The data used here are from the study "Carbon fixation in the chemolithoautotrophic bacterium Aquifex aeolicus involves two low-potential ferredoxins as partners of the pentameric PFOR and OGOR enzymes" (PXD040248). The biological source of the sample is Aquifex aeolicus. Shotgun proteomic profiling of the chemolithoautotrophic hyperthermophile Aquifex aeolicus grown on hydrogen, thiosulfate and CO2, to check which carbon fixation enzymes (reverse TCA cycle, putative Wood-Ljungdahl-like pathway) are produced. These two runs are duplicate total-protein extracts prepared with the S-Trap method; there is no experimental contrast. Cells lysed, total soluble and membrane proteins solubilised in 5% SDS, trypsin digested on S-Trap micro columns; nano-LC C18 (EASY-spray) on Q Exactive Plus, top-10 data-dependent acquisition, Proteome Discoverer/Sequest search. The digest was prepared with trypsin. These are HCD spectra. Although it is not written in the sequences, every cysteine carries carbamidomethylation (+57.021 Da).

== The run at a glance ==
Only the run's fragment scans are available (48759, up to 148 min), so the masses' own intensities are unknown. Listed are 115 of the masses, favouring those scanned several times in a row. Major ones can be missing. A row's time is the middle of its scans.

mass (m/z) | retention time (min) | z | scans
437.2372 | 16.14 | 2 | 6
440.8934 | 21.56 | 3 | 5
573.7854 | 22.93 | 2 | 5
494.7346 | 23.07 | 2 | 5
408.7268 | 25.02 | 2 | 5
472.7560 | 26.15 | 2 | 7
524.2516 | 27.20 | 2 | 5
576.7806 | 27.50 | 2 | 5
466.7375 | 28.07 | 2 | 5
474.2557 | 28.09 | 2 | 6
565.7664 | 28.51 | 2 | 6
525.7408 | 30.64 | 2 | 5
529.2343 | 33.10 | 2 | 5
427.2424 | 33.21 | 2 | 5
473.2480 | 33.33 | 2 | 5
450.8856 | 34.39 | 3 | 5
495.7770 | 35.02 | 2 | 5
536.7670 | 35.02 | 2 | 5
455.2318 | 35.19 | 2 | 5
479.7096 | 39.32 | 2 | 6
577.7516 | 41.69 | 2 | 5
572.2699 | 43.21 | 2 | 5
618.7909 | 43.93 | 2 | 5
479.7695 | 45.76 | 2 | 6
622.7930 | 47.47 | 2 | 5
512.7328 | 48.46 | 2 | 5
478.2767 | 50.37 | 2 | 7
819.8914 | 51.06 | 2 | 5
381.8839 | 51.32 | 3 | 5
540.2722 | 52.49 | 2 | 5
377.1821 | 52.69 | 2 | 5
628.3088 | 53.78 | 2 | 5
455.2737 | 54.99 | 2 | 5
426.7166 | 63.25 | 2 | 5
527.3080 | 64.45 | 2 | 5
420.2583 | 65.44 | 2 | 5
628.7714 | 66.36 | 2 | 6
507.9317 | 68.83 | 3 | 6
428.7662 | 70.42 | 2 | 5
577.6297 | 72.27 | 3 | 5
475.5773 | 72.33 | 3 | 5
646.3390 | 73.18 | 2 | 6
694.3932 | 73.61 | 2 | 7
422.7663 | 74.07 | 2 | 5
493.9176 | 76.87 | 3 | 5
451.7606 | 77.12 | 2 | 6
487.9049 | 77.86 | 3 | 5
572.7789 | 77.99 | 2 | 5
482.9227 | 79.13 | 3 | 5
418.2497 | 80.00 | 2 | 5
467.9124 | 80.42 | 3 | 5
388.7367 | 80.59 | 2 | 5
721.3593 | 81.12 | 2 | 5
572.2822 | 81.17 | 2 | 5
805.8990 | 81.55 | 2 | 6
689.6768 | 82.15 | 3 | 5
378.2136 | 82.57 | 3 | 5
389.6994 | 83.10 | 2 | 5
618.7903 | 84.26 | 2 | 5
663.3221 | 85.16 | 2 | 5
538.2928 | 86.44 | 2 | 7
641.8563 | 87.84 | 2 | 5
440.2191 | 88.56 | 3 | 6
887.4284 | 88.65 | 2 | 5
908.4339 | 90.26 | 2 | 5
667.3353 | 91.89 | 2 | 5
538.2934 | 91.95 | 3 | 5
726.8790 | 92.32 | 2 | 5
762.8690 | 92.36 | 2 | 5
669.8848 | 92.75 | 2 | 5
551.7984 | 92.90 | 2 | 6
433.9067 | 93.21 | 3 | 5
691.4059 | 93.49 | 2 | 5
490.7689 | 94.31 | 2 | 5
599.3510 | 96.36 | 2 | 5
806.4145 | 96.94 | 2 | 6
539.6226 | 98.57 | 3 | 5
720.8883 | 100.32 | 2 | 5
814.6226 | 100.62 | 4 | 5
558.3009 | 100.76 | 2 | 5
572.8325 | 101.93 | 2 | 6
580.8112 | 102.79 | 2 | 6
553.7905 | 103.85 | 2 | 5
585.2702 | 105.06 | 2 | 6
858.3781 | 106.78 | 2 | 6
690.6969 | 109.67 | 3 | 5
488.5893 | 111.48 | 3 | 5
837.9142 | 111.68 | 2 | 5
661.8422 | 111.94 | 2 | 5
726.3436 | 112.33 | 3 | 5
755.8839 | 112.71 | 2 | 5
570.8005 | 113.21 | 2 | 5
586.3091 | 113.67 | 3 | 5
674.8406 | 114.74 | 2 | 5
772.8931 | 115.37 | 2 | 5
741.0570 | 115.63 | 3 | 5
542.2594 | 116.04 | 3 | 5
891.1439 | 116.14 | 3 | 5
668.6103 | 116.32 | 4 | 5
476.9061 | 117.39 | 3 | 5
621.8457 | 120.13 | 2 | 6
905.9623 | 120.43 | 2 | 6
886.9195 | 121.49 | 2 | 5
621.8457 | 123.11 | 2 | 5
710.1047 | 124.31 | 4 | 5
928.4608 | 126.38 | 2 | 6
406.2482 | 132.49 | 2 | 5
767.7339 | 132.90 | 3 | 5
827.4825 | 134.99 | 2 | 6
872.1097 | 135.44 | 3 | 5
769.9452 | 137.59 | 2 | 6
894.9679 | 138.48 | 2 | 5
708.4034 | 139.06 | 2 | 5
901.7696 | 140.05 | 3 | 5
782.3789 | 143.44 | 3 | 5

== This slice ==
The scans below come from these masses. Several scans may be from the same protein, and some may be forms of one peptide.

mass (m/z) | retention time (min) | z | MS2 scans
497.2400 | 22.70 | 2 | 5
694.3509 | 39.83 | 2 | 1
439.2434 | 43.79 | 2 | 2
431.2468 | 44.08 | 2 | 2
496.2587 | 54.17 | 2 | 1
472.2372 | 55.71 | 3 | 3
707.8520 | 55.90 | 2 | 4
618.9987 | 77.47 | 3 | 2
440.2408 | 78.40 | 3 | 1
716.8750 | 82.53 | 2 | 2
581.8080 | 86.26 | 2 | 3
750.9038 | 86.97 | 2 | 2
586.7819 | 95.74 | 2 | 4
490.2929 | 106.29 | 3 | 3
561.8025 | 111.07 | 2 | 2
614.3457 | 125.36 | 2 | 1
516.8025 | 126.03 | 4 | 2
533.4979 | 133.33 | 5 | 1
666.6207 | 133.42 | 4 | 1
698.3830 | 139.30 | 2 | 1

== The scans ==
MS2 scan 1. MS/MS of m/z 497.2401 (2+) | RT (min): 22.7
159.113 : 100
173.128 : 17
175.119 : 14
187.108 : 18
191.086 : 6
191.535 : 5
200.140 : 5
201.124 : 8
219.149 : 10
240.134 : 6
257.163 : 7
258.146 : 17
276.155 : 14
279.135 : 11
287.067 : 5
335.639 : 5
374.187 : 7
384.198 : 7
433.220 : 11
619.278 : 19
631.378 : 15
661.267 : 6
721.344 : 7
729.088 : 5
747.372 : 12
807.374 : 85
Top hit: SVSSEDLEK
Assignment confidence: 85%
Protein: Biopolymer transporter ExbD (aq_1987, O67794)
Ions assigned:
159.113 : 100 a2
173.128 : 17 n/a
175.119 : 14 n/a
187.108 : 18 b2
191.086 : 6 n/a
191.535 : 5 n/a
200.140 : 5 n/a
201.124 : 8 n/a
219.149 : 10 n/a
240.134 : 6 n/a
257.163 : 7 n/a
258.146 : 17 y2-18
276.155 : 14 y2
279.135 : 11 n/a
287.067 : 5 n/a
335.639 : 5 n/a
374.187 : 7 n/a
384.198 : 7 n/a
433.220 : 11 n/a
619.278 : 19 n/a
631.378 : 15 n/a
661.267 : 6 n/a
721.344 : 7 n/a
729.088 : 5 n/a
747.372 : 12 n/a
807.374 : 85 y7

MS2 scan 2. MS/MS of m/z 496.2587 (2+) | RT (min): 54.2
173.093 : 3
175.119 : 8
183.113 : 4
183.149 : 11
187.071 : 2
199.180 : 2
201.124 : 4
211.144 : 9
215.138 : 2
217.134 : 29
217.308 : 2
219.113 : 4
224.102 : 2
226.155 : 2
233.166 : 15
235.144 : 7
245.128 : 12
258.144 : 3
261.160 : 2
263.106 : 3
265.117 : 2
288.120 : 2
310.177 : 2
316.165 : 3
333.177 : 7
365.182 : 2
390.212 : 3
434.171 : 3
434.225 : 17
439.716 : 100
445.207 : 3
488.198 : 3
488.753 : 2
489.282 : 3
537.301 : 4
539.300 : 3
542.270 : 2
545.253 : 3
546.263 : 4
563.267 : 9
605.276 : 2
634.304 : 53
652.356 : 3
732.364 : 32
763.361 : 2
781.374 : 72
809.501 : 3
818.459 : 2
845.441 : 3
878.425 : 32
Top hit: LPFAETGEK
Assignment confidence: 99%
Protein: Biopolymer transporter ExbD (aq_1987, O67794)
Ions assigned:
173.093 : 3 n/a
175.119 : 8 n/a
183.113 : 4 n/a
183.149 : 11 a2
187.071 : 2 GE internal
199.180 : 2 n/a
201.124 : 4 n/a
211.144 : 9 b2
215.138 : 2 n/a
217.134 : 29 PF-28 internal
217.308 : 2 n/a
219.113 : 4 FA internal
224.102 : 2 n/a
226.155 : 2 n/a
233.166 : 15 n/a
235.144 : 7 n/a
245.128 : 12 PF internal
258.144 : 3 y2-18
261.160 : 2 n/a
263.106 : 3 n/a
265.117 : 2 n/a
288.120 : 2 ETG internal
310.177 : 2 n/a
316.165 : 3 PFA internal
333.177 : 7 y3
365.182 : 2 n/a
390.212 : 3 n/a
434.171 : 3 n/a
434.225 : 17 y4
439.716 : 100 y8^2
445.207 : 3 PFAE internal
488.198 : 3 n/a
488.753 : 2 n/a
489.282 : 3 n/a
537.301 : 4 n/a
539.300 : 3 n/a
542.270 : 2 n/a
545.253 : 3 y5-18
546.263 : 4 n/a
563.267 : 9 y5
605.276 : 2 n/a
634.304 : 53 y6
652.356 : 3 n/a
732.364 : 32 n/a
763.361 : 2 y7-18
781.374 : 72 y7
809.501 : 3 n/a
818.459 : 2 n/a
845.441 : 3 n/a
878.425 : 32 y8

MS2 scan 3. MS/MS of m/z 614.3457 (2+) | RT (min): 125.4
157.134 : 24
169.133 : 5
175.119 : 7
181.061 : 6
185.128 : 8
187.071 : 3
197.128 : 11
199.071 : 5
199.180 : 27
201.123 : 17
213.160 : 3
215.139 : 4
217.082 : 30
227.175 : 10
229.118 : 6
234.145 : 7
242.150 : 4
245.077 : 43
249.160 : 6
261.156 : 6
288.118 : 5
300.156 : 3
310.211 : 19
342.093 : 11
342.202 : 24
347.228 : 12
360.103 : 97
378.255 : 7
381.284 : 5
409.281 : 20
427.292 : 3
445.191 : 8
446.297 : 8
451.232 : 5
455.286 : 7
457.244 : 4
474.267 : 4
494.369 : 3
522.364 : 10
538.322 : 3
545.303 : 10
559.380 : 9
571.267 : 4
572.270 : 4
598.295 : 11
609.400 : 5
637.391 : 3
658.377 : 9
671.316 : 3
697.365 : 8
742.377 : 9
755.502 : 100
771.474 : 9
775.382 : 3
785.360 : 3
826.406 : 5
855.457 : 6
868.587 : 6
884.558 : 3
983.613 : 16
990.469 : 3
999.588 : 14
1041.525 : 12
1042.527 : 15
Top hit: DEDIPVLVLSK
Assignment confidence: 99%
Protein: ATP-dependent Clp protease (clpC, O67325)
Ions assigned:
157.134 : 24 n/a
169.133 : 5 PV-28 internal
175.119 : 7 n/a
181.061 : 6 n/a
185.128 : 8 n/a
187.071 : 3 n/a
197.128 : 11 PV internal
199.071 : 5 n/a
199.180 : 27 n/a
201.123 : 17 LS internal
213.160 : 3 VL internal
215.139 : 4 n/a
217.082 : 30 a2
227.175 : 10 n/a
229.118 : 6 DI internal
234.145 : 7 y2
242.150 : 4 n/a
245.077 : 43 b2
249.160 : 6 n/a
261.156 : 6 n/a
288.118 : 5 n/a
300.156 : 3 n/a
310.211 : 19 IPV internal
342.093 : 11 b3-18
342.202 : 24 n/a
347.228 : 12 y3
360.103 : 97 b3
378.255 : 7 y7^2
381.284 : 5 n/a
409.281 : 20 PVLV internal
427.292 : 3 n/a
445.191 : 8 n/a
446.297 : 8 y4
451.232 : 5 n/a
455.286 : 7 n/a
457.244 : 4 n/a
474.267 : 4 n/a
494.369 : 3 n/a
522.364 : 10 PVLVL internal
538.322 : 3 n/a
545.303 : 10 n/a
559.380 : 9 y5
571.267 : 4 n/a
572.270 : 4 n/a
598.295 : 11 n/a
609.400 : 5 PVLVLS internal
637.391 : 3 n/a
658.377 : 9 n/a
671.316 : 3 n/a
697.365 : 8 n/a
742.377 : 9 n/a
755.502 : 100 y7
771.474 : 9 n/a
775.382 : 3 n/a
785.360 : 3 n/a
826.406 : 5 n/a
855.457 : 6 n/a
868.587 : 6 y8
884.558 : 3 n/a
983.613 : 16 y9
990.469 : 3 n/a
999.588 : 14 n/a
1041.525 : 12 n/a
1042.527 : 15 n/a
Further peaks fit a co-eluting peptide: AIGEIGLDFYK/2 at m/z 613.33, with b2 185.128, b3 242.150, y3 457.244, y4 572.270, y6 742.377, y7 855.457, y9 1041.525

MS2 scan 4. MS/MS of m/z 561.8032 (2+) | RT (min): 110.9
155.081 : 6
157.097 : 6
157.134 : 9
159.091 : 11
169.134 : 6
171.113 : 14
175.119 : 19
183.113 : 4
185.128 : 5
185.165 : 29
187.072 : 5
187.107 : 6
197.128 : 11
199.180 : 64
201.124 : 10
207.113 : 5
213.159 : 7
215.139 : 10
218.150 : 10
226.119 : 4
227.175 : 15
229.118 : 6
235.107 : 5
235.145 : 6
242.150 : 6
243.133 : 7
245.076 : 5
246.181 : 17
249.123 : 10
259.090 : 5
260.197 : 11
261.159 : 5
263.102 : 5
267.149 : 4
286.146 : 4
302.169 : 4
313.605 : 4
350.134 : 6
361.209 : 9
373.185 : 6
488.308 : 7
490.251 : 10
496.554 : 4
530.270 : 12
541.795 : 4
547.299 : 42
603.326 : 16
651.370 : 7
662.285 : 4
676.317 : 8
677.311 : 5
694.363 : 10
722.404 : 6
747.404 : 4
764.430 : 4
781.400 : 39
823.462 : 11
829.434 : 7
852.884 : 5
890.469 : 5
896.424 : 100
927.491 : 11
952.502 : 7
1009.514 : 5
Top hit: LIDSFPFQR
Assignment confidence: 99%
Protein: HD domain-containing protein (aq_1910, O67745)
Ions assigned:
155.081 : 6 n/a
157.097 : 6 n/a
157.134 : 9 n/a
159.091 : 11 n/a
169.134 : 6 n/a
171.113 : 14 n/a
175.119 : 19 y1
183.113 : 4 n/a
185.128 : 5 n/a
185.165 : 29 n/a
187.072 : 5 n/a
187.107 : 6 n/a
197.128 : 11 n/a
199.180 : 64 a2
201.124 : 10 ID-28 internal
207.113 : 5 SF-28 internal
213.159 : 7 n/a
215.139 : 10 n/a
218.150 : 10 n/a
226.119 : 4 n/a
227.175 : 15 b2
229.118 : 6 ID internal
235.107 : 5 SF internal
235.145 : 6 n/a
242.150 : 6 n/a
243.133 : 7 n/a
245.076 : 5 n/a
246.181 : 17 n/a
249.123 : 10 n/a
259.090 : 5 n/a
260.197 : 11 n/a
261.159 : 5 n/a
263.102 : 5 n/a
267.149 : 4 n/a
286.146 : 4 y2-17
302.169 : 4 n/a
313.605 : 4 n/a
350.134 : 6 DSF internal
361.209 : 9 n/a
373.185 : 6 PFQ internal
488.308 : 7 n/a
490.251 : 10 n/a
496.554 : 4 n/a
530.270 : 12 y4-17
541.795 : 4 n/a
547.299 : 42 y4
603.326 : 16 n/a
651.370 : 7 n/a
662.285 : 4 n/a
676.317 : 8 n/a
677.311 : 5 n/a
694.363 : 10 y5
722.404 : 6 n/a
747.404 : 4 n/a
764.430 : 4 n/a
781.400 : 39 y6
823.462 : 11 n/a
829.434 : 7 n/a
852.884 : 5 n/a
890.469 : 5 n/a
896.424 : 100 y7
927.491 : 11 n/a
952.502 : 7 n/a
1009.514 : 5 y8

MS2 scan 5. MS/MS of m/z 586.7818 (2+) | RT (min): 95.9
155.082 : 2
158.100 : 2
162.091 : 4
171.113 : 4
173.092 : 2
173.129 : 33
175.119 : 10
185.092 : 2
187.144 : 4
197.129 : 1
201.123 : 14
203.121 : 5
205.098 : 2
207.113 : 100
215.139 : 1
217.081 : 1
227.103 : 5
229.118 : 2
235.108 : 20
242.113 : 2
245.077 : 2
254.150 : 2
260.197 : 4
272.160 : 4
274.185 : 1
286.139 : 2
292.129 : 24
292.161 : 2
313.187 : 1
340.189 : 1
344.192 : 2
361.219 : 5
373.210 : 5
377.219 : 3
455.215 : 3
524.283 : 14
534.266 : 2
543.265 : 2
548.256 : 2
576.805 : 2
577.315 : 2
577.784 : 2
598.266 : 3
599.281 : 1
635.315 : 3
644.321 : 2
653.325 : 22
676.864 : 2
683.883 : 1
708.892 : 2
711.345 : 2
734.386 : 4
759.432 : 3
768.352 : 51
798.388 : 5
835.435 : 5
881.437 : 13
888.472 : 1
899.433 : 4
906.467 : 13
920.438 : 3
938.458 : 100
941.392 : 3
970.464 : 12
Top hit: SFGLDEYSVR
Assignment confidence: 99%
Protein: ATP-dependent Clp protease (clpC, O67325)
Ions assigned:
155.082 : 2 n/a
158.100 : 2 n/a
162.091 : 4 n/a
171.113 : 4 GL internal
173.092 : 2 n/a
173.129 : 33 n/a
175.119 : 10 y1
185.092 : 2 n/a
187.144 : 4 n/a
197.129 : 1 n/a
201.123 : 14 n/a
203.121 : 5 n/a
205.098 : 2 FG internal
207.113 : 100 a2
215.139 : 1 n/a
217.081 : 1 DE-28 internal
227.103 : 5 n/a
229.118 : 2 LD internal
235.108 : 20 b2
242.113 : 2 n/a
245.077 : 2 DE internal
254.150 : 2 n/a
260.197 : 4 n/a
272.160 : 4 n/a
274.185 : 1 y2
286.139 : 2 GLD internal
292.129 : 24 b3
292.161 : 2 n/a
313.187 : 1 n/a
340.189 : 1 n/a
344.192 : 2 y3-17
361.219 : 5 y3
373.210 : 5 n/a
377.219 : 3 n/a
455.215 : 3 n/a
524.283 : 14 y4
534.266 : 2 y9-18^2
543.265 : 2 y9^2
548.256 : 2 n/a
576.805 : 2 n/a
577.315 : 2 n/a
577.784 : 2 precursor-18^2
598.266 : 3 n/a
599.281 : 1 n/a
635.315 : 3 y5-18
644.321 : 2 n/a
653.325 : 22 y5
676.864 : 2 n/a
683.883 : 1 n/a
708.892 : 2 n/a
711.345 : 2 n/a
734.386 : 4 n/a
759.432 : 3 n/a
768.352 : 51 y6
798.388 : 5 n/a
835.435 : 5 n/a
881.437 : 13 y7
888.472 : 1 n/a
899.433 : 4 n/a
906.467 : 13 n/a
920.438 : 3 n/a
938.458 : 100 y8
941.392 : 3 n/a
970.464 : 12 n/a
Further peaks fit a co-eluting peptide: TVATSIEM(+15.99)FR/2 at m/z 585.80, with b2 201.123, b3 272.160, b4 373.210, y4 598.266, y5 711.345, y7 899.433, y8 970.464

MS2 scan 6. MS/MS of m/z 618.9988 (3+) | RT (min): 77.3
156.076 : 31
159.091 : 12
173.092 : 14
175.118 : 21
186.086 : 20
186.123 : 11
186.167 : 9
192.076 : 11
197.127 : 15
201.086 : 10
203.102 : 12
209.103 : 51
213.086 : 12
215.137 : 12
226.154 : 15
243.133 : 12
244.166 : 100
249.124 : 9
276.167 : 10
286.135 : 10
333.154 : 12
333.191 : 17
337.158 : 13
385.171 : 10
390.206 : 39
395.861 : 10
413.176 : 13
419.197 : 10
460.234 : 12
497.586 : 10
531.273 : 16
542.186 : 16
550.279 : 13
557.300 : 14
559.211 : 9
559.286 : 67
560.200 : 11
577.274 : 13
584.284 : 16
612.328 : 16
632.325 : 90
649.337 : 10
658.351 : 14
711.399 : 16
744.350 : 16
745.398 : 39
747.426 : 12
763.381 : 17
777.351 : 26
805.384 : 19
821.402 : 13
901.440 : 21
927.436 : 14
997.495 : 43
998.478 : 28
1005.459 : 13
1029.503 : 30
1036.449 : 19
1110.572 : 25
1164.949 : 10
Top hit: unassigned

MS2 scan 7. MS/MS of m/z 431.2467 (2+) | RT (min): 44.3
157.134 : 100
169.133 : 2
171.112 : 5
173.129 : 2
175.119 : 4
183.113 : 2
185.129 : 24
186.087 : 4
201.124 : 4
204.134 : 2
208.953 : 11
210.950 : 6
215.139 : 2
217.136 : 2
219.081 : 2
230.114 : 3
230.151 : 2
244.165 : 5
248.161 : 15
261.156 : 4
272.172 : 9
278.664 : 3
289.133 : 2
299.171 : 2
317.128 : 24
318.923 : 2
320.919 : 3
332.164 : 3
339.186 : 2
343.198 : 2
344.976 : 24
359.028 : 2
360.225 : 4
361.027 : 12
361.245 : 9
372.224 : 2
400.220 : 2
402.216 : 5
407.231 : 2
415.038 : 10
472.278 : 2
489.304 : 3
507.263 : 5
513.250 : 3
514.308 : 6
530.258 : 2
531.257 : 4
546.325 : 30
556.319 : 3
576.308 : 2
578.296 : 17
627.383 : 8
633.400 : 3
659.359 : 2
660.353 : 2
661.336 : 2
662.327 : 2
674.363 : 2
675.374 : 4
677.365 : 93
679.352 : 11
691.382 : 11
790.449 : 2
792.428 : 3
Top hit: AIMGQITK
Assignment confidence: 99%
Protein: ATP-dependent Clp protease (clpC, O67325)
Ions assigned:
157.134 : 100 a2
169.133 : 2 n/a
171.112 : 5 n/a
173.129 : 2 n/a
175.119 : 4 n/a
183.113 : 2 n/a
185.129 : 24 b2
186.087 : 4 GQ internal
201.124 : 4 n/a
204.134 : 2 n/a
208.953 : 11 n/a
210.950 : 6 n/a
215.139 : 2 IT internal
217.136 : 2 n/a
219.081 : 2 n/a
230.114 : 3 n/a
230.151 : 2 y2-18
244.165 : 5 n/a
248.161 : 15 y2
261.156 : 4 n/a
272.172 : 9 n/a
278.664 : 3 n/a
289.133 : 2 n/a
299.171 : 2 GQI internal
317.128 : 24 MGQ internal
318.923 : 2 n/a
320.919 : 3 n/a
332.164 : 3 n/a
339.186 : 2 y6^2
343.198 : 2 QIT internal
344.976 : 24 n/a
359.028 : 2 n/a
360.225 : 4 n/a
361.027 : 12 n/a
361.245 : 9 y3
372.224 : 2 n/a
400.220 : 2 GQIT internal
402.216 : 5 n/a
407.231 : 2 n/a
415.038 : 10 n/a
472.278 : 2 y4-17
489.304 : 3 y4
507.263 : 5 n/a
513.250 : 3 n/a
514.308 : 6 n/a
530.258 : 2 n/a
531.257 : 4 n/a
546.325 : 30 y5
556.319 : 3 n/a
576.308 : 2 n/a
578.296 : 17 n/a
627.383 : 8 n/a
633.400 : 3 n/a
659.359 : 2 y6-18
660.353 : 2 n/a
661.336 : 2 n/a
662.327 : 2 n/a
674.363 : 2 n/a
675.374 : 4 n/a
677.365 : 93 y6
679.352 : 11 n/a
691.382 : 11 n/a
790.449 : 2 y7
792.428 : 3 n/a

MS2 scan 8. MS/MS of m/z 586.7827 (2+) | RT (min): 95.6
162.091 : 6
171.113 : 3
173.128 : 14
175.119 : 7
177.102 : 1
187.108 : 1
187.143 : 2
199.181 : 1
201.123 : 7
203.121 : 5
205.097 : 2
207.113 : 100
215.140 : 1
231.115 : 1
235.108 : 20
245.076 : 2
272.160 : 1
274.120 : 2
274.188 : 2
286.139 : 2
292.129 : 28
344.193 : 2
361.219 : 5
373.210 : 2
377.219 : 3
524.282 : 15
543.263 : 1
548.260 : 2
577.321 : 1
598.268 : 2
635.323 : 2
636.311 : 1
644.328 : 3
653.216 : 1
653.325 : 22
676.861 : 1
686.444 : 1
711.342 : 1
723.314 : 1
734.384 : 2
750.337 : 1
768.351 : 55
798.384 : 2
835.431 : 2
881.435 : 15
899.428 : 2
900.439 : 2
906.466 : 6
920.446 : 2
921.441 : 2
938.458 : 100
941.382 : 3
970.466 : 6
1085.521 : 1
Same precursor as scan 5 and at about the same time. Shared peaks include scan 5's y2, y3, y4, y5, y6, y7, y8 and y9^2.
Top hit: SFGLDEYSVR
Assignment confidence: 99%
Protein: ATP-dependent Clp protease (clpC, O67325)
Ions assigned:
162.091 : 6 n/a
171.113 : 3 GL internal
173.128 : 14 n/a
175.119 : 7 y1
177.102 : 1 FG-28 internal
187.108 : 1 SV internal
187.143 : 2 n/a
199.181 : 1 n/a
201.123 : 7 n/a
203.121 : 5 n/a
205.097 : 2 FG internal
207.113 : 100 a2
215.140 : 1 n/a
231.115 : 1 n/a
235.108 : 20 b2
245.076 : 2 DE internal
272.160 : 1 n/a
274.120 : 2 b3-18
274.188 : 2 y2
286.139 : 2 GLD internal
292.129 : 28 b3
344.193 : 2 y3-17
361.219 : 5 y3
373.210 : 2 n/a
377.219 : 3 n/a
524.282 : 15 y4
543.263 : 1 y9^2
548.260 : 2 n/a
577.321 : 1 n/a
598.268 : 2 n/a
635.323 : 2 n/a
636.311 : 1 n/a
644.328 : 3 n/a
653.216 : 1 n/a
653.325 : 22 y5
676.861 : 1 n/a
686.444 : 1 n/a
711.342 : 1 n/a
723.314 : 1 n/a
734.384 : 2 n/a
750.337 : 1 y6-18
768.351 : 55 y6
798.384 : 2 n/a
835.431 : 2 n/a
881.435 : 15 y7
899.428 : 2 n/a
900.439 : 2 n/a
906.466 : 6 n/a
920.446 : 2 y8-18
921.441 : 2 y8-18 isotope
938.458 : 100 y8
941.382 : 3 n/a
970.466 : 6 n/a
1085.521 : 1 y9
Further peaks fit a co-eluting peptide: TVATSIEM(+15.99)FR/2 at m/z 585.80, with b2 201.123, b3 272.160, b4 373.210, y4 598.268, y6 798.384, y7 899.428, y8 970.466

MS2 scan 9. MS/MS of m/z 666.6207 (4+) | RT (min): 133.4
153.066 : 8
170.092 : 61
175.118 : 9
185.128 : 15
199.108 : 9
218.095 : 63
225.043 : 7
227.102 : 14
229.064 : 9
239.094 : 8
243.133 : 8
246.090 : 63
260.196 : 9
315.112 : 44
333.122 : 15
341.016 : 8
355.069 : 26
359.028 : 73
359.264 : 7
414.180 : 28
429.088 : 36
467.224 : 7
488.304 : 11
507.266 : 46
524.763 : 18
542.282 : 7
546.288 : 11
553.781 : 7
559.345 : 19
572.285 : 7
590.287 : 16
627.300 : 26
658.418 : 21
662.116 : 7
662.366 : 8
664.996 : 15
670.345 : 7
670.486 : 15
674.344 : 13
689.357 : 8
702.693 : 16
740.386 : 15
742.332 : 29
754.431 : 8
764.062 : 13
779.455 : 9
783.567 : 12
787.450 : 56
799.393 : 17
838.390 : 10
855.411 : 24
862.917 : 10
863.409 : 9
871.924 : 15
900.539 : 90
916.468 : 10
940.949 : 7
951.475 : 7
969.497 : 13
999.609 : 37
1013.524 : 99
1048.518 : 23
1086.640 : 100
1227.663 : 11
Top hit: AREEALELGHSYLGSEHILLALIK at M+1
Assignment confidence: 60%
Protein: ATP-dependent Clp protease (clpC, O67325), if the peptide is right
Ions assigned:
153.066 : 8 n/a
170.092 : 61 b3-18^2
175.118 : 9 n/a
185.128 : 15 n/a
199.108 : 9 n/a
218.095 : 63 n/a
225.043 : 7 n/a
227.102 : 14 n/a
229.064 : 9 n/a
239.094 : 8 n/a
243.133 : 8 n/a
246.090 : 63 n/a
260.196 : 9 y2
315.112 : 44 n/a
333.122 : 15 n/a
341.016 : 8 n/a
355.069 : 26 n/a
359.028 : 73 n/a
359.264 : 7 n/a
414.180 : 28 n/a
429.088 : 36 n/a
467.224 : 7 n/a
488.304 : 11 n/a
507.266 : 46 n/a
524.763 : 18 n/a
542.282 : 7 n/a
546.288 : 11 n/a
553.781 : 7 b10^2
559.345 : 19 n/a
572.285 : 7 n/a
590.287 : 16 n/a
627.300 : 26 b17^3
658.418 : 21 n/a
662.116 : 7 precursor-17^4
662.366 : 8 precursor-17^4 isotope
664.996 : 15 b18^3
670.345 : 7 b6
670.486 : 15 y6
674.344 : 13 n/a
689.357 : 8 n/a
702.693 : 16 b19^3
740.386 : 15 b20^3
742.332 : 29 n/a
754.431 : 8 n/a
764.062 : 13 b21^3
779.455 : 9 n/a
783.567 : 12 y7
787.450 : 56 n/a
799.393 : 17 b7
838.390 : 10 n/a
855.411 : 24 n/a
862.917 : 10 b16-18^2
863.409 : 9 b16-17^2
871.924 : 15 b16^2
900.539 : 90 n/a
916.468 : 10 n/a
940.949 : 7 n/a
951.475 : 7 n/a
969.497 : 13 b9
999.609 : 37 n/a
1013.524 : 99 n/a
1048.518 : 23 n/a
1086.640 : 100 n/a
1227.663 : 11 n/a

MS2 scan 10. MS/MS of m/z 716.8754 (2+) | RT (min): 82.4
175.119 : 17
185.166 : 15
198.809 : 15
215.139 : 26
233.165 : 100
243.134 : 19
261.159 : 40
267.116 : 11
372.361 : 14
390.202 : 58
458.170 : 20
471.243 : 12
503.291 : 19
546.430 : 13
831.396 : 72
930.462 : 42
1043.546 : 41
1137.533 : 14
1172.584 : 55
Top hit: FIELVNNNENVK
Assignment confidence: 90%
Protein: Methyltransferase domain-containing protein (aq_442, O66752)
Ions assigned:
175.119 : 17 n/a
185.166 : 15 n/a
198.809 : 15 n/a
215.139 : 26 IE-28 internal
233.165 : 100 a2
243.134 : 19 IE internal
261.159 : 40 b2
267.116 : 11 n/a
372.361 : 14 n/a
390.202 : 58 b3
458.170 : 20 n/a
471.243 : 12 n/a
503.291 : 19 b4
546.430 : 13 n/a
831.396 : 72 y7
930.462 : 42 y8
1043.546 : 41 y9
1137.533 : 14 n/a
1172.584 : 55 y10

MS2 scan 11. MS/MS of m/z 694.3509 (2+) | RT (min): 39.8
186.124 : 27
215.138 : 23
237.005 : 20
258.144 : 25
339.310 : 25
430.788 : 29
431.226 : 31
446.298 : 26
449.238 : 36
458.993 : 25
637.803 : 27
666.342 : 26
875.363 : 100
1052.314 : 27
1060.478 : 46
Top hit: ITLGKPEDEEEK
Assignment confidence: 90%
Protein: HD domain-containing protein (aq_1910, O67745)
Ions assigned:
186.124 : 27 GK internal
215.138 : 23 b2
237.005 : 20 n/a
258.144 : 25 y2-18
339.310 : 25 n/a
430.788 : 29 n/a
431.226 : 31 n/a
446.298 : 26 n/a
449.238 : 36 n/a
458.993 : 25 n/a
637.803 : 27 y11^2
666.342 : 26 n/a
875.363 : 100 y7
1052.314 : 27 n/a
1060.478 : 46 y9

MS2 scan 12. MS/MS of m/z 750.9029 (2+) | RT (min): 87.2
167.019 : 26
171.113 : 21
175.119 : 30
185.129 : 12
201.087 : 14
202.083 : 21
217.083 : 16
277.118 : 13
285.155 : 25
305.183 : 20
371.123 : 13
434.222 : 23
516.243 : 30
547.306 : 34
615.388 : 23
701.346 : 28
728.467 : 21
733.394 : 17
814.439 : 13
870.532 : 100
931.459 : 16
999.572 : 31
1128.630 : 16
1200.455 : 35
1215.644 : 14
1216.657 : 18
Top hit: no confident match

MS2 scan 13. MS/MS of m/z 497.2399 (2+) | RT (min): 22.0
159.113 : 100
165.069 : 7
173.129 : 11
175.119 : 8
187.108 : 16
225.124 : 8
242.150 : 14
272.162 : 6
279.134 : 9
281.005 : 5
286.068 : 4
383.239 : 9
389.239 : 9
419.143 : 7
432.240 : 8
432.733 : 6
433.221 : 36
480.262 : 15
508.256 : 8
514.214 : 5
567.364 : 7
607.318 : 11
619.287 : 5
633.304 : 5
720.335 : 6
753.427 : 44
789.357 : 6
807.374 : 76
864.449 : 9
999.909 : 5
Top hit: SVSSEDLEK
Assignment confidence: 99%
Protein: Biopolymer transporter ExbD (aq_1987, O67794)
Ions assigned:
159.113 : 100 a2
165.069 : 7 n/a
173.129 : 11 n/a
175.119 : 8 n/a
187.108 : 16 b2
225.124 : 8 n/a
242.150 : 14 n/a
272.162 : 6 n/a
279.134 : 9 n/a
281.005 : 5 n/a
286.068 : 4 n/a
383.239 : 9 n/a
389.239 : 9 y3
419.143 : 7 SSED internal
432.240 : 8 n/a
432.733 : 6 n/a
433.221 : 36 n/a
480.262 : 15 n/a
508.256 : 8 n/a
514.214 : 5 n/a
567.364 : 7 n/a
607.318 : 11 n/a
619.287 : 5 n/a
633.304 : 5 y5
720.335 : 6 y6
753.427 : 44 n/a
789.357 : 6 y7-18
807.374 : 76 y7
864.449 : 9 n/a
999.909 : 5 n/a

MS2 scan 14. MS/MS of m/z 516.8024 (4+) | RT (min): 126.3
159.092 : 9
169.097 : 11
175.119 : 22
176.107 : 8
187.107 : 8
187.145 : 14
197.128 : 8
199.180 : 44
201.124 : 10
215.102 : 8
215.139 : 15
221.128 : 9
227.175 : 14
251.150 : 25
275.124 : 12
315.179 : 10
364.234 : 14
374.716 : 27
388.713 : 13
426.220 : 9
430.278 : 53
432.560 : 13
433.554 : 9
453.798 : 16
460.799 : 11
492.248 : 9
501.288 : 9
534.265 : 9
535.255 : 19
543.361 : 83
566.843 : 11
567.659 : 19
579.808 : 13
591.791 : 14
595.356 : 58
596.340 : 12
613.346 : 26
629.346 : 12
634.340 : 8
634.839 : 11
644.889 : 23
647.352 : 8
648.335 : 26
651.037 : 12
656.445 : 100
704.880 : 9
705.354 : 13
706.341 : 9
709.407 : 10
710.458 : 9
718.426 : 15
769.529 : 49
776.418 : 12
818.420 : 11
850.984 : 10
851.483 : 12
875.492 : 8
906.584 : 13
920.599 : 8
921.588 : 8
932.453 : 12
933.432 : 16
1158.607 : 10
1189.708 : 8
Top hit: ILHHQFVGPEHLLIGVVR
Assignment confidence: 99%
Protein: ATP-dependent Clp protease (clpC, O67325)
Ions assigned:
159.092 : 9 n/a
169.097 : 11 n/a
175.119 : 22 y1
176.107 : 8 n/a
187.107 : 8 n/a
187.145 : 14 n/a
197.128 : 8 n/a
199.180 : 44 a2
201.124 : 10 n/a
215.102 : 8 n/a
215.139 : 15 n/a
221.128 : 9 n/a
227.175 : 14 b2
251.150 : 25 b4^2
275.124 : 12 HH internal
315.179 : 10 b5^2
364.234 : 14 b3
374.716 : 27 n/a
388.713 : 13 b6^2
426.220 : 9 n/a
430.278 : 53 y4
432.560 : 13 b11^3
433.554 : 9 n/a
453.798 : 16 y8^2
460.799 : 11 n/a
492.248 : 9 n/a
501.288 : 9 b4
534.265 : 9 n/a
535.255 : 19 n/a
543.361 : 83 y5
566.843 : 11 y10^2
567.659 : 19 y15^3
579.808 : 13 b10^2
591.791 : 14 n/a
595.356 : 58 y11^2
596.340 : 12 n/a
613.346 : 26 y16^3
629.346 : 12 b5
634.340 : 8 n/a
634.839 : 11 n/a
644.889 : 23 y12^2
647.352 : 8 n/a
648.335 : 26 b11^2
651.037 : 12 y17^3
656.445 : 100 y6
704.880 : 9 b12^2
705.354 : 13 n/a
706.341 : 9 n/a
709.407 : 10 n/a
710.458 : 9 n/a
718.426 : 15 y13^2
769.529 : 49 y7
776.418 : 12 b6
818.420 : 11 n/a
850.984 : 10 y15^2
851.483 : 12 y15^2 isotope
875.492 : 8 b7
906.584 : 13 y8
920.599 : 8 n/a
921.588 : 8 n/a
932.453 : 12 n/a
933.432 : 16 n/a
1158.607 : 10 b10
1189.708 : 8 y11

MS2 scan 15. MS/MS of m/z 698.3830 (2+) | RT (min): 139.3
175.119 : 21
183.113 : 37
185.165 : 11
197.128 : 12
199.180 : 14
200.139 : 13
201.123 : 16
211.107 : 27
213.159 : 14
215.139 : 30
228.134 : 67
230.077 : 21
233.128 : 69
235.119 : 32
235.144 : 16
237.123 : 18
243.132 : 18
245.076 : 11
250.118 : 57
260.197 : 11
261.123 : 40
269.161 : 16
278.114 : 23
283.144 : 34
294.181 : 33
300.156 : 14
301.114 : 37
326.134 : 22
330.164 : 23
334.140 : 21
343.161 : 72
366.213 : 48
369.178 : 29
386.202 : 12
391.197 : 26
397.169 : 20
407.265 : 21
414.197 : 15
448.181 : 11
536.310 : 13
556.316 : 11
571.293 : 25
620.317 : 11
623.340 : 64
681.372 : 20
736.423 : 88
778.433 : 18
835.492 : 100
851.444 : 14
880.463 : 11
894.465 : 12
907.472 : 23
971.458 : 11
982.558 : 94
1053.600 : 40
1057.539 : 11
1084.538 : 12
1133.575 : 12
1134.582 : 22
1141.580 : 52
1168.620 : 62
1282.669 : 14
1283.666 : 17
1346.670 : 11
Top hit: LNDAFVISELFK
Assignment confidence: 99%
Protein: HD domain-containing protein (aq_1910, O67745)
Ions assigned:
175.119 : 21 n/a
183.113 : 37 IS-18 internal
185.165 : 11 VI-28 internal
197.128 : 12 n/a
199.180 : 14 n/a
200.139 : 13 a2
201.123 : 16 IS internal
211.107 : 27 b2-17
213.159 : 14 VI internal
215.139 : 30 EL-28 internal
228.134 : 67 b2
230.077 : 21 ND internal
233.128 : 69 n/a
235.119 : 32 n/a
235.144 : 16 n/a
237.123 : 18 n/a
243.132 : 18 EL internal
245.076 : 11 n/a
250.118 : 57 n/a
260.197 : 11 n/a
261.123 : 40 n/a
269.161 : 16 n/a
278.114 : 23 n/a
283.144 : 34 n/a
294.181 : 33 y2
300.156 : 14 n/a
301.114 : 37 NDA internal
326.134 : 22 b3-17
330.164 : 23 ISE internal
334.140 : 21 DAF internal
343.161 : 72 b3
366.213 : 48 n/a
369.178 : 29 n/a
386.202 : 12 a4
391.197 : 26 n/a
397.169 : 20 b4-17
407.265 : 21 y3
414.197 : 15 b4
448.181 : 11 NDAF internal
536.310 : 13 y4
556.316 : 11 n/a
571.293 : 25 n/a
620.317 : 11 n/a
623.340 : 64 y5
681.372 : 20 n/a
736.423 : 88 y6
778.433 : 18 n/a
835.492 : 100 y7
851.444 : 14 n/a
880.463 : 11 n/a
894.465 : 12 n/a
907.472 : 23 n/a
971.458 : 11 n/a
982.558 : 94 y8
1053.600 : 40 y9
1057.539 : 11 n/a
1084.538 : 12 n/a
1133.575 : 12 n/a
1134.582 : 22 n/a
1141.580 : 52 n/a
1168.620 : 62 y10
1282.669 : 14 y11
1283.666 : 17 y11 isotope
1346.670 : 11 n/a

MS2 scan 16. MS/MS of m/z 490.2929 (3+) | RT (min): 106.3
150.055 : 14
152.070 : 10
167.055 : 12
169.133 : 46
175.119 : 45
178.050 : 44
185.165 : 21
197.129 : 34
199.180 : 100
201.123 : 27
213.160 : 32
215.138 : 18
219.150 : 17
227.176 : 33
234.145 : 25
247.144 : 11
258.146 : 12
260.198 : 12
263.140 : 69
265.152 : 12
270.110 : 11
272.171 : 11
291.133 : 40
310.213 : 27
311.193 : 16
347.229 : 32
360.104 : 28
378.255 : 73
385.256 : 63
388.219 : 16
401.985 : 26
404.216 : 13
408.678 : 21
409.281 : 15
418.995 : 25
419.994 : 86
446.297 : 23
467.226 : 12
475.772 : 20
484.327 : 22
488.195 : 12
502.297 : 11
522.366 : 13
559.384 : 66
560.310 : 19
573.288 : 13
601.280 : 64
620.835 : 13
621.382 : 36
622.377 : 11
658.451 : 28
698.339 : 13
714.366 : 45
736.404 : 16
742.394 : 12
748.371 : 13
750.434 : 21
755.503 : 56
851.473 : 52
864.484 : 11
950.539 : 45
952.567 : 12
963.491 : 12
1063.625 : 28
Relative to scan 3, this peptide measures about 241.18 Da heavier. The peaks in common include scan 3's y2, y3, y4, y5, y7 and y7^2. Moved by the same mass: that scan's b3 to 601.280 (b5 here).
Top hit: IKDEDIPVLVLSK
Assignment confidence: 99%
Protein: ATP-dependent Clp protease (clpC, O67325)
Ions assigned:
150.055 : 14 n/a
152.070 : 10 n/a
167.055 : 12 n/a
169.133 : 46 n/a
175.119 : 45 n/a
178.050 : 44 n/a
185.165 : 21 n/a
197.129 : 34 n/a
199.180 : 100 n/a
201.123 : 27 n/a
213.160 : 32 n/a
215.138 : 18 y4-17^2
219.150 : 17 n/a
227.176 : 33 n/a
234.145 : 25 y2
247.144 : 11 n/a
258.146 : 12 n/a
260.198 : 12 n/a
263.140 : 69 n/a
265.152 : 12 n/a
270.110 : 11 n/a
272.171 : 11 n/a
291.133 : 40 n/a
310.213 : 27 IPV internal
311.193 : 16 n/a
347.229 : 32 y3
360.104 : 28 DED internal
378.255 : 73 y7^2
385.256 : 63 n/a
388.219 : 16 n/a
401.985 : 26 n/a
404.216 : 13 n/a
408.678 : 21 n/a
409.281 : 15 PVLV internal
418.995 : 25 n/a
419.994 : 86 n/a
446.297 : 23 y4
467.226 : 12 n/a
475.772 : 20 n/a
484.327 : 22 n/a
488.195 : 12 KDED internal
502.297 : 11 n/a
522.366 : 13 PVLVL internal
559.384 : 66 y5
560.310 : 19 n/a
573.288 : 13 a5
601.280 : 64 b5
620.835 : 13 n/a
621.382 : 36 n/a
622.377 : 11 n/a
658.451 : 28 y6
698.339 : 13 n/a
714.366 : 45 b6
736.404 : 16 n/a
742.394 : 12 n/a
748.371 : 13 n/a
750.434 : 21 n/a
755.503 : 56 y7
851.473 : 52 n/a
864.484 : 11 n/a
950.539 : 45 n/a
952.567 : 12 n/a
963.491 : 12 n/a
1063.625 : 28 n/a

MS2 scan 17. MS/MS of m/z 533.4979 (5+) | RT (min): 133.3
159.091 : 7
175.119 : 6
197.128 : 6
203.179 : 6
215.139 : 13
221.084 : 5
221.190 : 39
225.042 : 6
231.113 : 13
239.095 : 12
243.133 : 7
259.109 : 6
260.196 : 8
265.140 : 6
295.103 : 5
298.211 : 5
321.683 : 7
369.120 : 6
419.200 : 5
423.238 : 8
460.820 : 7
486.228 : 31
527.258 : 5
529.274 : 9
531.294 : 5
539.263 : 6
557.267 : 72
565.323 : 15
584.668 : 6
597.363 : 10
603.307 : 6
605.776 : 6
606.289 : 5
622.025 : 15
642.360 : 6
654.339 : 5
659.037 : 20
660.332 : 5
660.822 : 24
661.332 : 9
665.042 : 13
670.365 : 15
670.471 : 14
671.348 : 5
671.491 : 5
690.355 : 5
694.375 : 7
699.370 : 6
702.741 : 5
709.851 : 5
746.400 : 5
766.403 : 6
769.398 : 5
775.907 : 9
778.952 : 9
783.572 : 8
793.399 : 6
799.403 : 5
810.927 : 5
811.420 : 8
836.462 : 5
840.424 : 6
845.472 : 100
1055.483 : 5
Top hit: AREEALELGHSYLGSEHILLALIK at M+1
Assignment confidence: 90%
Protein: ATP-dependent Clp protease (clpC, O67325)
Ions assigned:
159.091 : 7 n/a
175.119 : 6 n/a
197.128 : 6 n/a
203.179 : 6 n/a
215.139 : 13 n/a
221.084 : 5 n/a
221.190 : 39 n/a
225.042 : 6 n/a
231.113 : 13 n/a
239.095 : 12 n/a
243.133 : 7 n/a
259.109 : 6 n/a
260.196 : 8 y2
265.140 : 6 n/a
295.103 : 5 n/a
298.211 : 5 LLA internal
321.683 : 7 n/a
369.120 : 6 n/a
419.200 : 5 n/a
423.238 : 8 n/a
460.820 : 7 y8^2
486.228 : 31 b4
527.258 : 5 n/a
529.274 : 9 a5
531.294 : 5 n/a
539.263 : 6 b5-18
557.267 : 72 b5
565.323 : 15 y15^3
584.668 : 6 n/a
597.363 : 10 y11^2
603.307 : 6 n/a
605.776 : 6 n/a
606.289 : 5 n/a
622.025 : 15 y17^3
642.360 : 6 n/a
654.339 : 5 n/a
659.037 : 20 n/a
660.332 : 5 n/a
660.822 : 24 n/a
661.332 : 9 n/a
665.042 : 13 y18^3
670.365 : 15 n/a
670.471 : 14 n/a
671.348 : 5 n/a
671.491 : 5 n/a
690.355 : 5 n/a
694.375 : 7 n/a
699.370 : 6 n/a
702.741 : 5 y19^3
709.851 : 5 n/a
746.400 : 5 n/a
766.403 : 6 n/a
769.398 : 5 n/a
775.907 : 9 n/a
778.952 : 9 y14^2
783.572 : 8 y7
793.399 : 6 n/a
799.403 : 5 b7
810.927 : 5 n/a
811.420 : 8 n/a
836.462 : 5 n/a
840.424 : 6 n/a
845.472 : 100 n/a
1055.483 : 5 n/a

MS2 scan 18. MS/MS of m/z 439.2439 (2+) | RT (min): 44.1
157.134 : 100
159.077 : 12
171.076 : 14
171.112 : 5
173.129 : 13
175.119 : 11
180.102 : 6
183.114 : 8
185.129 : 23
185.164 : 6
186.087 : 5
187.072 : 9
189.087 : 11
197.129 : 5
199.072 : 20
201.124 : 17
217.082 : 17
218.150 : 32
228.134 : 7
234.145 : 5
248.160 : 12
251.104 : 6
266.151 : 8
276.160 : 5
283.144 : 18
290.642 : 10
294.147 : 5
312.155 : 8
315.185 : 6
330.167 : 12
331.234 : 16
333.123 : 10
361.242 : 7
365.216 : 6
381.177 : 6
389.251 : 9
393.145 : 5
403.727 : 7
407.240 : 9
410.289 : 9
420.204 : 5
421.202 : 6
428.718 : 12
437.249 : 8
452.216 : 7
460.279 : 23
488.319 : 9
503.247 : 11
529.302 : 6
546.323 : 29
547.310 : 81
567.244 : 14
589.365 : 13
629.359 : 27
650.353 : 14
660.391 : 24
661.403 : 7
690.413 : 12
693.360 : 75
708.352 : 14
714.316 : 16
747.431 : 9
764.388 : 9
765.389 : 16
Relative to scan 7, the neutral mass is about 15.99 Da heavier. Shared peaks include scan 7's b2, y2, y3 and y5. Shifted by that mass: that scan's y6 to 693.360.
Top hit: AIM(+15.99)GQITK
Assignment confidence: 99%
Protein: ATP-dependent Clp protease (clpC, O67325)
Ions assigned:
157.134 : 100 a2
159.077 : 12 n/a
171.076 : 14 n/a
171.112 : 5 n/a
173.129 : 13 n/a
175.119 : 11 n/a
180.102 : 6 n/a
183.114 : 8 n/a
185.129 : 23 b2
185.164 : 6 n/a
186.087 : 5 n/a
187.072 : 9 n/a
189.087 : 11 n/a
197.129 : 5 n/a
199.072 : 20 n/a
201.124 : 17 n/a
217.082 : 17 n/a
218.150 : 32 n/a
228.134 : 7 n/a
234.145 : 5 n/a
248.160 : 12 y2
251.104 : 6 n/a
266.151 : 8 n/a
276.160 : 5 n/a
283.144 : 18 n/a
290.642 : 10 n/a
294.147 : 5 n/a
312.155 : 8 n/a
315.185 : 6 n/a
330.167 : 12 n/a
331.234 : 16 n/a
333.123 : 10 M(+15.99)GQ internal
361.242 : 7 y3
365.216 : 6 n/a
381.177 : 6 n/a
389.251 : 9 n/a
393.145 : 5 n/a
403.727 : 7 y7^2
407.240 : 9 n/a
410.289 : 9 n/a
420.204 : 5 n/a
421.202 : 6 n/a
428.718 : 12 n/a
437.249 : 8 n/a
452.216 : 7 n/a
460.279 : 23 n/a
488.319 : 9 n/a
503.247 : 11 n/a
529.302 : 6 y5-17
546.323 : 29 y5
547.310 : 81 n/a
567.244 : 14 n/a
589.365 : 13 n/a
629.359 : 27 y6-64
650.353 : 14 n/a
660.391 : 24 n/a
661.403 : 7 n/a
690.413 : 12 n/a
693.360 : 75 y6
708.352 : 14 n/a
714.316 : 16 n/a
747.431 : 9 n/a
764.388 : 9 n/a
765.389 : 16 n/a
Further peaks fit a co-eluting peptide: ESLSEIAK/2 at m/z 438.74, with b2 217.082, y2 218.150, b3 330.167, y3 331.234, y4 460.279, y5 547.310, y6 660.391

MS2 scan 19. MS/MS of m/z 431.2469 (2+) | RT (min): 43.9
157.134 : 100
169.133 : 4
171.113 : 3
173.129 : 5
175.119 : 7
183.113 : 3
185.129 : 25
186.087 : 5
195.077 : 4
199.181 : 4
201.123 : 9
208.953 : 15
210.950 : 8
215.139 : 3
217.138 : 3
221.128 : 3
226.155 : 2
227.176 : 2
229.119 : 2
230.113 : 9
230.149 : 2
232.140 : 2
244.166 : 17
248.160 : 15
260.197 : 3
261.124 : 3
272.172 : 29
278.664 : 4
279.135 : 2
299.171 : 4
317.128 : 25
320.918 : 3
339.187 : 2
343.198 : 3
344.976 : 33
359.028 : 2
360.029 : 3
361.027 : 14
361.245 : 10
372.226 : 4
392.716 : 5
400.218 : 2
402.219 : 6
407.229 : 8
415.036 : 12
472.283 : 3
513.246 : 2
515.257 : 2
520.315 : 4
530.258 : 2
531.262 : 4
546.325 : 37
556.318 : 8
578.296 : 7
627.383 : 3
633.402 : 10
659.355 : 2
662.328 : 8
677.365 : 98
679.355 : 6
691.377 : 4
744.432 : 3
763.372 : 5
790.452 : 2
Same precursor as scan 7 and at about the same time. Recurring here: that scan's b2, y2, y3, y5, y6, y6^2 and y7.
Top hit: AIMGQITK
Assignment confidence: 99%
Protein: ATP-dependent Clp protease (clpC, O67325)
Ions assigned:
157.134 : 100 a2
169.133 : 4 n/a
171.113 : 3 n/a
173.129 : 5 n/a
175.119 : 7 n/a
183.113 : 3 n/a
185.129 : 25 b2
186.087 : 5 GQ internal
195.077 : 4 n/a
199.181 : 4 n/a
201.123 : 9 n/a
208.953 : 15 n/a
210.950 : 8 n/a
215.139 : 3 IT internal
217.138 : 3 n/a
221.128 : 3 n/a
226.155 : 2 n/a
227.176 : 2 n/a
229.119 : 2 n/a
230.113 : 9 n/a
230.149 : 2 y2-18
232.140 : 2 n/a
244.166 : 17 n/a
248.160 : 15 y2
260.197 : 3 n/a
261.124 : 3 n/a
272.172 : 29 n/a
278.664 : 4 n/a
279.135 : 2 n/a
299.171 : 4 GQI internal
317.128 : 25 MGQ internal
320.918 : 3 n/a
339.187 : 2 y6^2
343.198 : 3 QIT internal
344.976 : 33 n/a
359.028 : 2 n/a
360.029 : 3 n/a
361.027 : 14 n/a
361.245 : 10 y3
372.226 : 4 n/a
392.716 : 5 n/a
400.218 : 2 GQIT internal
402.219 : 6 n/a
407.229 : 8 n/a
415.036 : 12 n/a
472.283 : 3 n/a
513.246 : 2 n/a
515.257 : 2 n/a
520.315 : 4 n/a
530.258 : 2 n/a
531.262 : 4 n/a
546.325 : 37 y5
556.318 : 8 n/a
578.296 : 7 n/a
627.383 : 3 n/a
633.402 : 10 n/a
659.355 : 2 y6-18
662.328 : 8 n/a
677.365 : 98 y6
679.355 : 6 n/a
691.377 : 4 n/a
744.432 : 3 n/a
763.372 : 5 n/a
790.452 : 2 y7

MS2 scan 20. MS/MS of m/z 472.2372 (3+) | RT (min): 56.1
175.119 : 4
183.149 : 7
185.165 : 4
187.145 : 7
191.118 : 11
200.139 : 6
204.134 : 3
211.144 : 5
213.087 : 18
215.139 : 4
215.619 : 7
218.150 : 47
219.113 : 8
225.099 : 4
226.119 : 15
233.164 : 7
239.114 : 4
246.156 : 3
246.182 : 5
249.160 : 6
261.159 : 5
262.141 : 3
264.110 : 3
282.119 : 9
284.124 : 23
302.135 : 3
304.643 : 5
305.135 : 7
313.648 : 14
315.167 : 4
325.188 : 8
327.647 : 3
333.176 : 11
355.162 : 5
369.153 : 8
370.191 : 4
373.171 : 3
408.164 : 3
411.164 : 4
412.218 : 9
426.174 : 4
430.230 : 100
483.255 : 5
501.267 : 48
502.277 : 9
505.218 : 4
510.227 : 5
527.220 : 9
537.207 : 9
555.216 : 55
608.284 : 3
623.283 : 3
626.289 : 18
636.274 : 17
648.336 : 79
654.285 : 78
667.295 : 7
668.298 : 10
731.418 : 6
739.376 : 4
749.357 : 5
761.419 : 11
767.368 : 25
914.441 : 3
Top hit: GSHSGEVLFAPDAK
Assignment confidence: 99%
Protein: ATP-dependent Clp protease (clpC, O67325)
Ions assigned:
175.119 : 4 n/a
183.149 : 7 n/a
185.165 : 4 n/a
187.145 : 7 n/a
191.118 : 11 FA-28 internal
200.139 : 6 y2-18
204.134 : 3 n/a
211.144 : 5 n/a
213.087 : 18 PD internal
215.139 : 4 n/a
215.619 : 7 y4^2
218.150 : 47 y2
219.113 : 8 FA internal
225.099 : 4 SH internal
226.119 : 15 n/a
233.164 : 7 LF-28 internal
239.114 : 4 n/a
246.156 : 3 n/a
246.182 : 5 n/a
249.160 : 6 n/a
261.159 : 5 LF internal
262.141 : 3 n/a
264.110 : 3 b3-18
282.119 : 9 b3
284.124 : 23 APD internal
302.135 : 3 n/a
304.643 : 5 n/a
305.135 : 7 n/a
313.648 : 14 n/a
315.167 : 4 y3-18
325.188 : 8 n/a
327.647 : 3 b7^2
333.176 : 11 y3
355.162 : 5 APDA internal
369.153 : 8 b4
370.191 : 4 n/a
373.171 : 3 SGEV internal
408.164 : 3 b5-18
411.164 : 4 HSGE internal
412.218 : 9 y4-18
426.174 : 4 b5
430.230 : 100 y4
483.255 : 5 y5-18
501.267 : 48 y5
502.277 : 9 n/a
505.218 : 4 n/a
510.227 : 5 n/a
527.220 : 9 a6
537.207 : 9 b6-18
555.216 : 55 b6
608.284 : 3 n/a
623.283 : 3 n/a
626.289 : 18 a7
636.274 : 17 b7-18
648.336 : 79 y6
654.285 : 78 b7
667.295 : 7 n/a
668.298 : 10 n/a
731.418 : 6 n/a
739.376 : 4 a8
749.357 : 5 b8-18
761.419 : 11 y7
767.368 : 25 b8
914.441 : 3 b9

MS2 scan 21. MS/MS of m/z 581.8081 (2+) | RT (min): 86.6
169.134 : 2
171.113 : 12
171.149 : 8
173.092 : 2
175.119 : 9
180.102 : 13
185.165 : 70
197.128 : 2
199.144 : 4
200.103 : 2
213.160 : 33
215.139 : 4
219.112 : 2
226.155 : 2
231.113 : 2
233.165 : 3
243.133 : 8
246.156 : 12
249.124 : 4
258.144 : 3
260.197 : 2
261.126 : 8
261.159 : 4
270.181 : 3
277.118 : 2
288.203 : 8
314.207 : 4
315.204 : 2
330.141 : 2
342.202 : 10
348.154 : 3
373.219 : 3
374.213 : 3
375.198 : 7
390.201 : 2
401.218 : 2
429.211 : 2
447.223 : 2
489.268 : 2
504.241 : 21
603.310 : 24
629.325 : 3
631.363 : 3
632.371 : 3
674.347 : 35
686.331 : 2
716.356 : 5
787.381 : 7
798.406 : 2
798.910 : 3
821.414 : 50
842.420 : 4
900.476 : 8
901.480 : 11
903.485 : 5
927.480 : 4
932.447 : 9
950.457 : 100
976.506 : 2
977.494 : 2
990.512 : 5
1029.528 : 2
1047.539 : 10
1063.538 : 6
Top hit: VIEFAVEEAR
Assignment confidence: 99%
Protein: ATP-dependent Clp protease (clpC, O67325)
Ions assigned:
169.134 : 2 n/a
171.113 : 12 AV internal
171.149 : 8 n/a
173.092 : 2 n/a
175.119 : 9 y1
180.102 : 13 n/a
185.165 : 70 a2
197.128 : 2 n/a
199.144 : 4 n/a
200.103 : 2 n/a
213.160 : 33 b2
215.139 : 4 IE-28 internal
219.112 : 2 FA internal
226.155 : 2 n/a
231.113 : 2 n/a
233.165 : 3 n/a
243.133 : 8 IE internal
246.156 : 12 y2
249.124 : 4 EF-28 internal
258.144 : 3 n/a
260.197 : 2 n/a
261.126 : 8 n/a
261.159 : 4 n/a
270.181 : 3 n/a
277.118 : 2 EF internal
288.203 : 8 n/a
314.207 : 4 a3
315.204 : 2 n/a
330.141 : 2 n/a
342.202 : 10 b3
348.154 : 3 EFA internal
373.219 : 3 n/a
374.213 : 3 n/a
375.198 : 7 y3
390.201 : 2 IEF internal
401.218 : 2 n/a
429.211 : 2 n/a
447.223 : 2 EFAV internal
489.268 : 2 b4
504.241 : 21 y4
603.310 : 24 y5
629.325 : 3 n/a
631.363 : 3 n/a
632.371 : 3 n/a
674.347 : 35 y6
686.331 : 2 n/a
716.356 : 5 n/a
787.381 : 7 n/a
798.406 : 2 n/a
798.910 : 3 n/a
821.414 : 50 y7
842.420 : 4 n/a
900.476 : 8 n/a
901.480 : 11 n/a
903.485 : 5 n/a
927.480 : 4 n/a
932.447 : 9 y8-18
950.457 : 100 y8
976.506 : 2 n/a
977.494 : 2 n/a
990.512 : 5 n/a
1029.528 : 2 n/a
1047.539 : 10 n/a
1063.538 : 6 y9

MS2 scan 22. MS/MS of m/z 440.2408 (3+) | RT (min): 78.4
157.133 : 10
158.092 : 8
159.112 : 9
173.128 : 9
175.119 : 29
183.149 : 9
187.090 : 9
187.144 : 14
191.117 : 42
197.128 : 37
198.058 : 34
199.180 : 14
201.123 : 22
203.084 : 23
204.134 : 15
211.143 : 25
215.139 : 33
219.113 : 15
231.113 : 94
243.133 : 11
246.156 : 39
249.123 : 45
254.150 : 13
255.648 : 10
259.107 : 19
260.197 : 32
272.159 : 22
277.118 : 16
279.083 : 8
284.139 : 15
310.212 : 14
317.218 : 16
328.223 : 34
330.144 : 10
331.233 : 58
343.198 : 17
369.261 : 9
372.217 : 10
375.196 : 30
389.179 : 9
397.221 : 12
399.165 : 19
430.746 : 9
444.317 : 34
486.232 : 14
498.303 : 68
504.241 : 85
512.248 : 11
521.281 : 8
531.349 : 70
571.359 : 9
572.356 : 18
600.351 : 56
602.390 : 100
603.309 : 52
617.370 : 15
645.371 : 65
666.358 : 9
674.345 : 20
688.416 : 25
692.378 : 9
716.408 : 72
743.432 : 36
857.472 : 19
Compared with scan 21, this peptide measures about 156.10 Da heavier. Recurring here: that scan's y1, y2, y3, y4, y5 and y6. Moved by the same mass: that scan's b2 to 369.261 (b3 here), b3 to 498.303 (b4 here), b4 to 645.371 (b5 here).
Top hit: RVIEFAVEEAR
Assignment confidence: 99%
Protein: ATP-dependent Clp protease (clpC, O67325)
Ions assigned:
157.133 : 10 n/a
158.092 : 8 y1-17
159.112 : 9 n/a
173.128 : 9 n/a
175.119 : 29 y1
183.149 : 9 n/a
187.090 : 9 n/a
187.144 : 14 n/a
191.117 : 42 n/a
197.128 : 37 n/a
198.058 : 34 n/a
199.180 : 14 n/a
201.123 : 22 n/a
203.084 : 23 n/a
204.134 : 15 n/a
211.143 : 25 n/a
215.139 : 33 n/a
219.113 : 15 n/a
231.113 : 94 n/a
243.133 : 11 n/a
246.156 : 39 y2
249.123 : 45 n/a
254.150 : 13 n/a
255.648 : 10 n/a
259.107 : 19 n/a
260.197 : 32 n/a
272.159 : 22 n/a
277.118 : 16 n/a
279.083 : 8 n/a
284.139 : 15 n/a
310.212 : 14 n/a
317.218 : 16 n/a
328.223 : 34 n/a
330.144 : 10 n/a
331.233 : 58 n/a
343.198 : 17 n/a
369.261 : 9 b3
372.217 : 10 n/a
375.196 : 30 y3
389.179 : 9 n/a
397.221 : 12 n/a
399.165 : 19 n/a
430.746 : 9 n/a
444.317 : 34 n/a
486.232 : 14 y4-18
498.303 : 68 b4
504.241 : 85 y4
512.248 : 11 n/a
521.281 : 8 n/a
531.349 : 70 n/a
571.359 : 9 n/a
572.356 : 18 n/a
600.351 : 56 n/a
602.390 : 100 n/a
603.309 : 52 y5
617.370 : 15 n/a
645.371 : 65 b5
666.358 : 9 n/a
674.345 : 20 y6
688.416 : 25 a6
692.378 : 9 n/a
716.408 : 72 b6
743.432 : 36 n/a
857.472 : 19 n/a
Further peaks fit a co-eluting peptide: EFASIALK/2 at m/z 439.75, with y2 260.197, b2 277.118, y3 331.233, y4 444.317, y5 531.349, y6 602.390

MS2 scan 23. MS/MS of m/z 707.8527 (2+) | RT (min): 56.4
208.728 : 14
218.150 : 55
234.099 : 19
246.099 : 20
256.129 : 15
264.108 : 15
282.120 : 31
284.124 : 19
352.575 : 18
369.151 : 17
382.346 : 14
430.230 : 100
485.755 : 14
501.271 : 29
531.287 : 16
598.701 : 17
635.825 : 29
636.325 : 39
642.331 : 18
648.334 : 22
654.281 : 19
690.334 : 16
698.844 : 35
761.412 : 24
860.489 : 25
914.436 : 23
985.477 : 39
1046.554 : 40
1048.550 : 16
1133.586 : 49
The same neutral mass as scan 20, at another charge and at about the same time. The peaks in common include scan 20's b4, b7, b9, y2, y4, y5, y6 and y7.
Top hit: GSHSGEVLFAPDAK
Assignment confidence: 99%
Protein: ATP-dependent Clp protease (clpC, O67325)
Ions assigned:
208.728 : 14 n/a
218.150 : 55 y2
234.099 : 19 n/a
246.099 : 20 n/a
256.129 : 15 n/a
264.108 : 15 b3-18
282.120 : 31 b3
284.124 : 19 APD internal
352.575 : 18 n/a
369.151 : 17 b4
382.346 : 14 n/a
430.230 : 100 y4
485.755 : 14 n/a
501.271 : 29 y5
531.287 : 16 n/a
598.701 : 17 n/a
635.825 : 29 y12^2
636.325 : 39 y12^2 isotope
642.331 : 18 n/a
648.334 : 22 y6
654.281 : 19 b7
690.334 : 16 n/a
698.844 : 35 precursor-18^2
761.412 : 24 y7
860.489 : 25 y8
914.436 : 23 b9
985.477 : 39 b10
1046.554 : 40 y10
1048.550 : 16 n/a
1133.586 : 49 y11

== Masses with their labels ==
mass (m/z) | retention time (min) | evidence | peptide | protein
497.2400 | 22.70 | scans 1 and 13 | SVSSEDLEK | Biopolymer transporter ExbD (O67794)
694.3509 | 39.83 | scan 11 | ITLGKPEDEEEK | HD domain-containing protein (O67745)
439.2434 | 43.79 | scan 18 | AIM(+15.99)GQITK | clpC
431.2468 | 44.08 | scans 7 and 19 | AIMGQITK | clpC
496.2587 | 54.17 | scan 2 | LPFAETGEK | Biopolymer transporter ExbD (O67794)
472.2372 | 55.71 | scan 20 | GSHSGEVLFAPDAK | clpC
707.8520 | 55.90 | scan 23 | GSHSGEVLFAPDAK | clpC
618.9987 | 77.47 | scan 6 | unassigned | -
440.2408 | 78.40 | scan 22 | RVIEFAVEEAR | clpC
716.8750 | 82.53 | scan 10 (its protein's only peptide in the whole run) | FIELVNNNENVK | Methyltransferase domain-containing protein (O66752) (rests on one peptide)
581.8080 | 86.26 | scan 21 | VIEFAVEEAR | clpC
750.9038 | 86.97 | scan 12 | unassigned | -
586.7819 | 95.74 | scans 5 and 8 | SFGLDEYSVR | clpC
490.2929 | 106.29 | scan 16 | IKDEDIPVLVLSK | clpC
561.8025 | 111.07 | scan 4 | LIDSFPFQR | HD domain-containing protein (O67745)
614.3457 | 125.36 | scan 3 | DEDIPVLVLSK | clpC
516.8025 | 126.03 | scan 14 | ILHHQFVGPEHLLIGVVR | clpC
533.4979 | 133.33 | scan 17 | AREEALELGHSYLGSEHILLALIK at M+1 | clpC
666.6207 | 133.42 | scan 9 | AREEALELGHSYLGSEHILLALIK at M+1 (uncertain) | clpC, if the peptide is right
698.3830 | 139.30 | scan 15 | LNDAFVISELFK | HD domain-containing protein (O67745)

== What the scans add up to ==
- Scans 1, 2 and 13: 2 peptides of Biopolymer transporter ExbD (aq_1987, O67794). These scans cover residues 49-57 and 79-87 of its 133 residues.
- Scans 3, 5, 7, 8, 14, 16, 17, 18, 19, 20, 21, 22 and 23: 9 peptides of ATP-dependent Clp protease (clpC, O67325). These scans cover residues 16-50, 61-111 and 123-132 of its 810 residues. Scan 9 may belong here too.
- Scans 4, 11 and 15: 3 peptides of HD domain-containing protein (aq_1910, O67745). These scans cover residues 22-30, 137-148 and 255-266 of its 371 residues.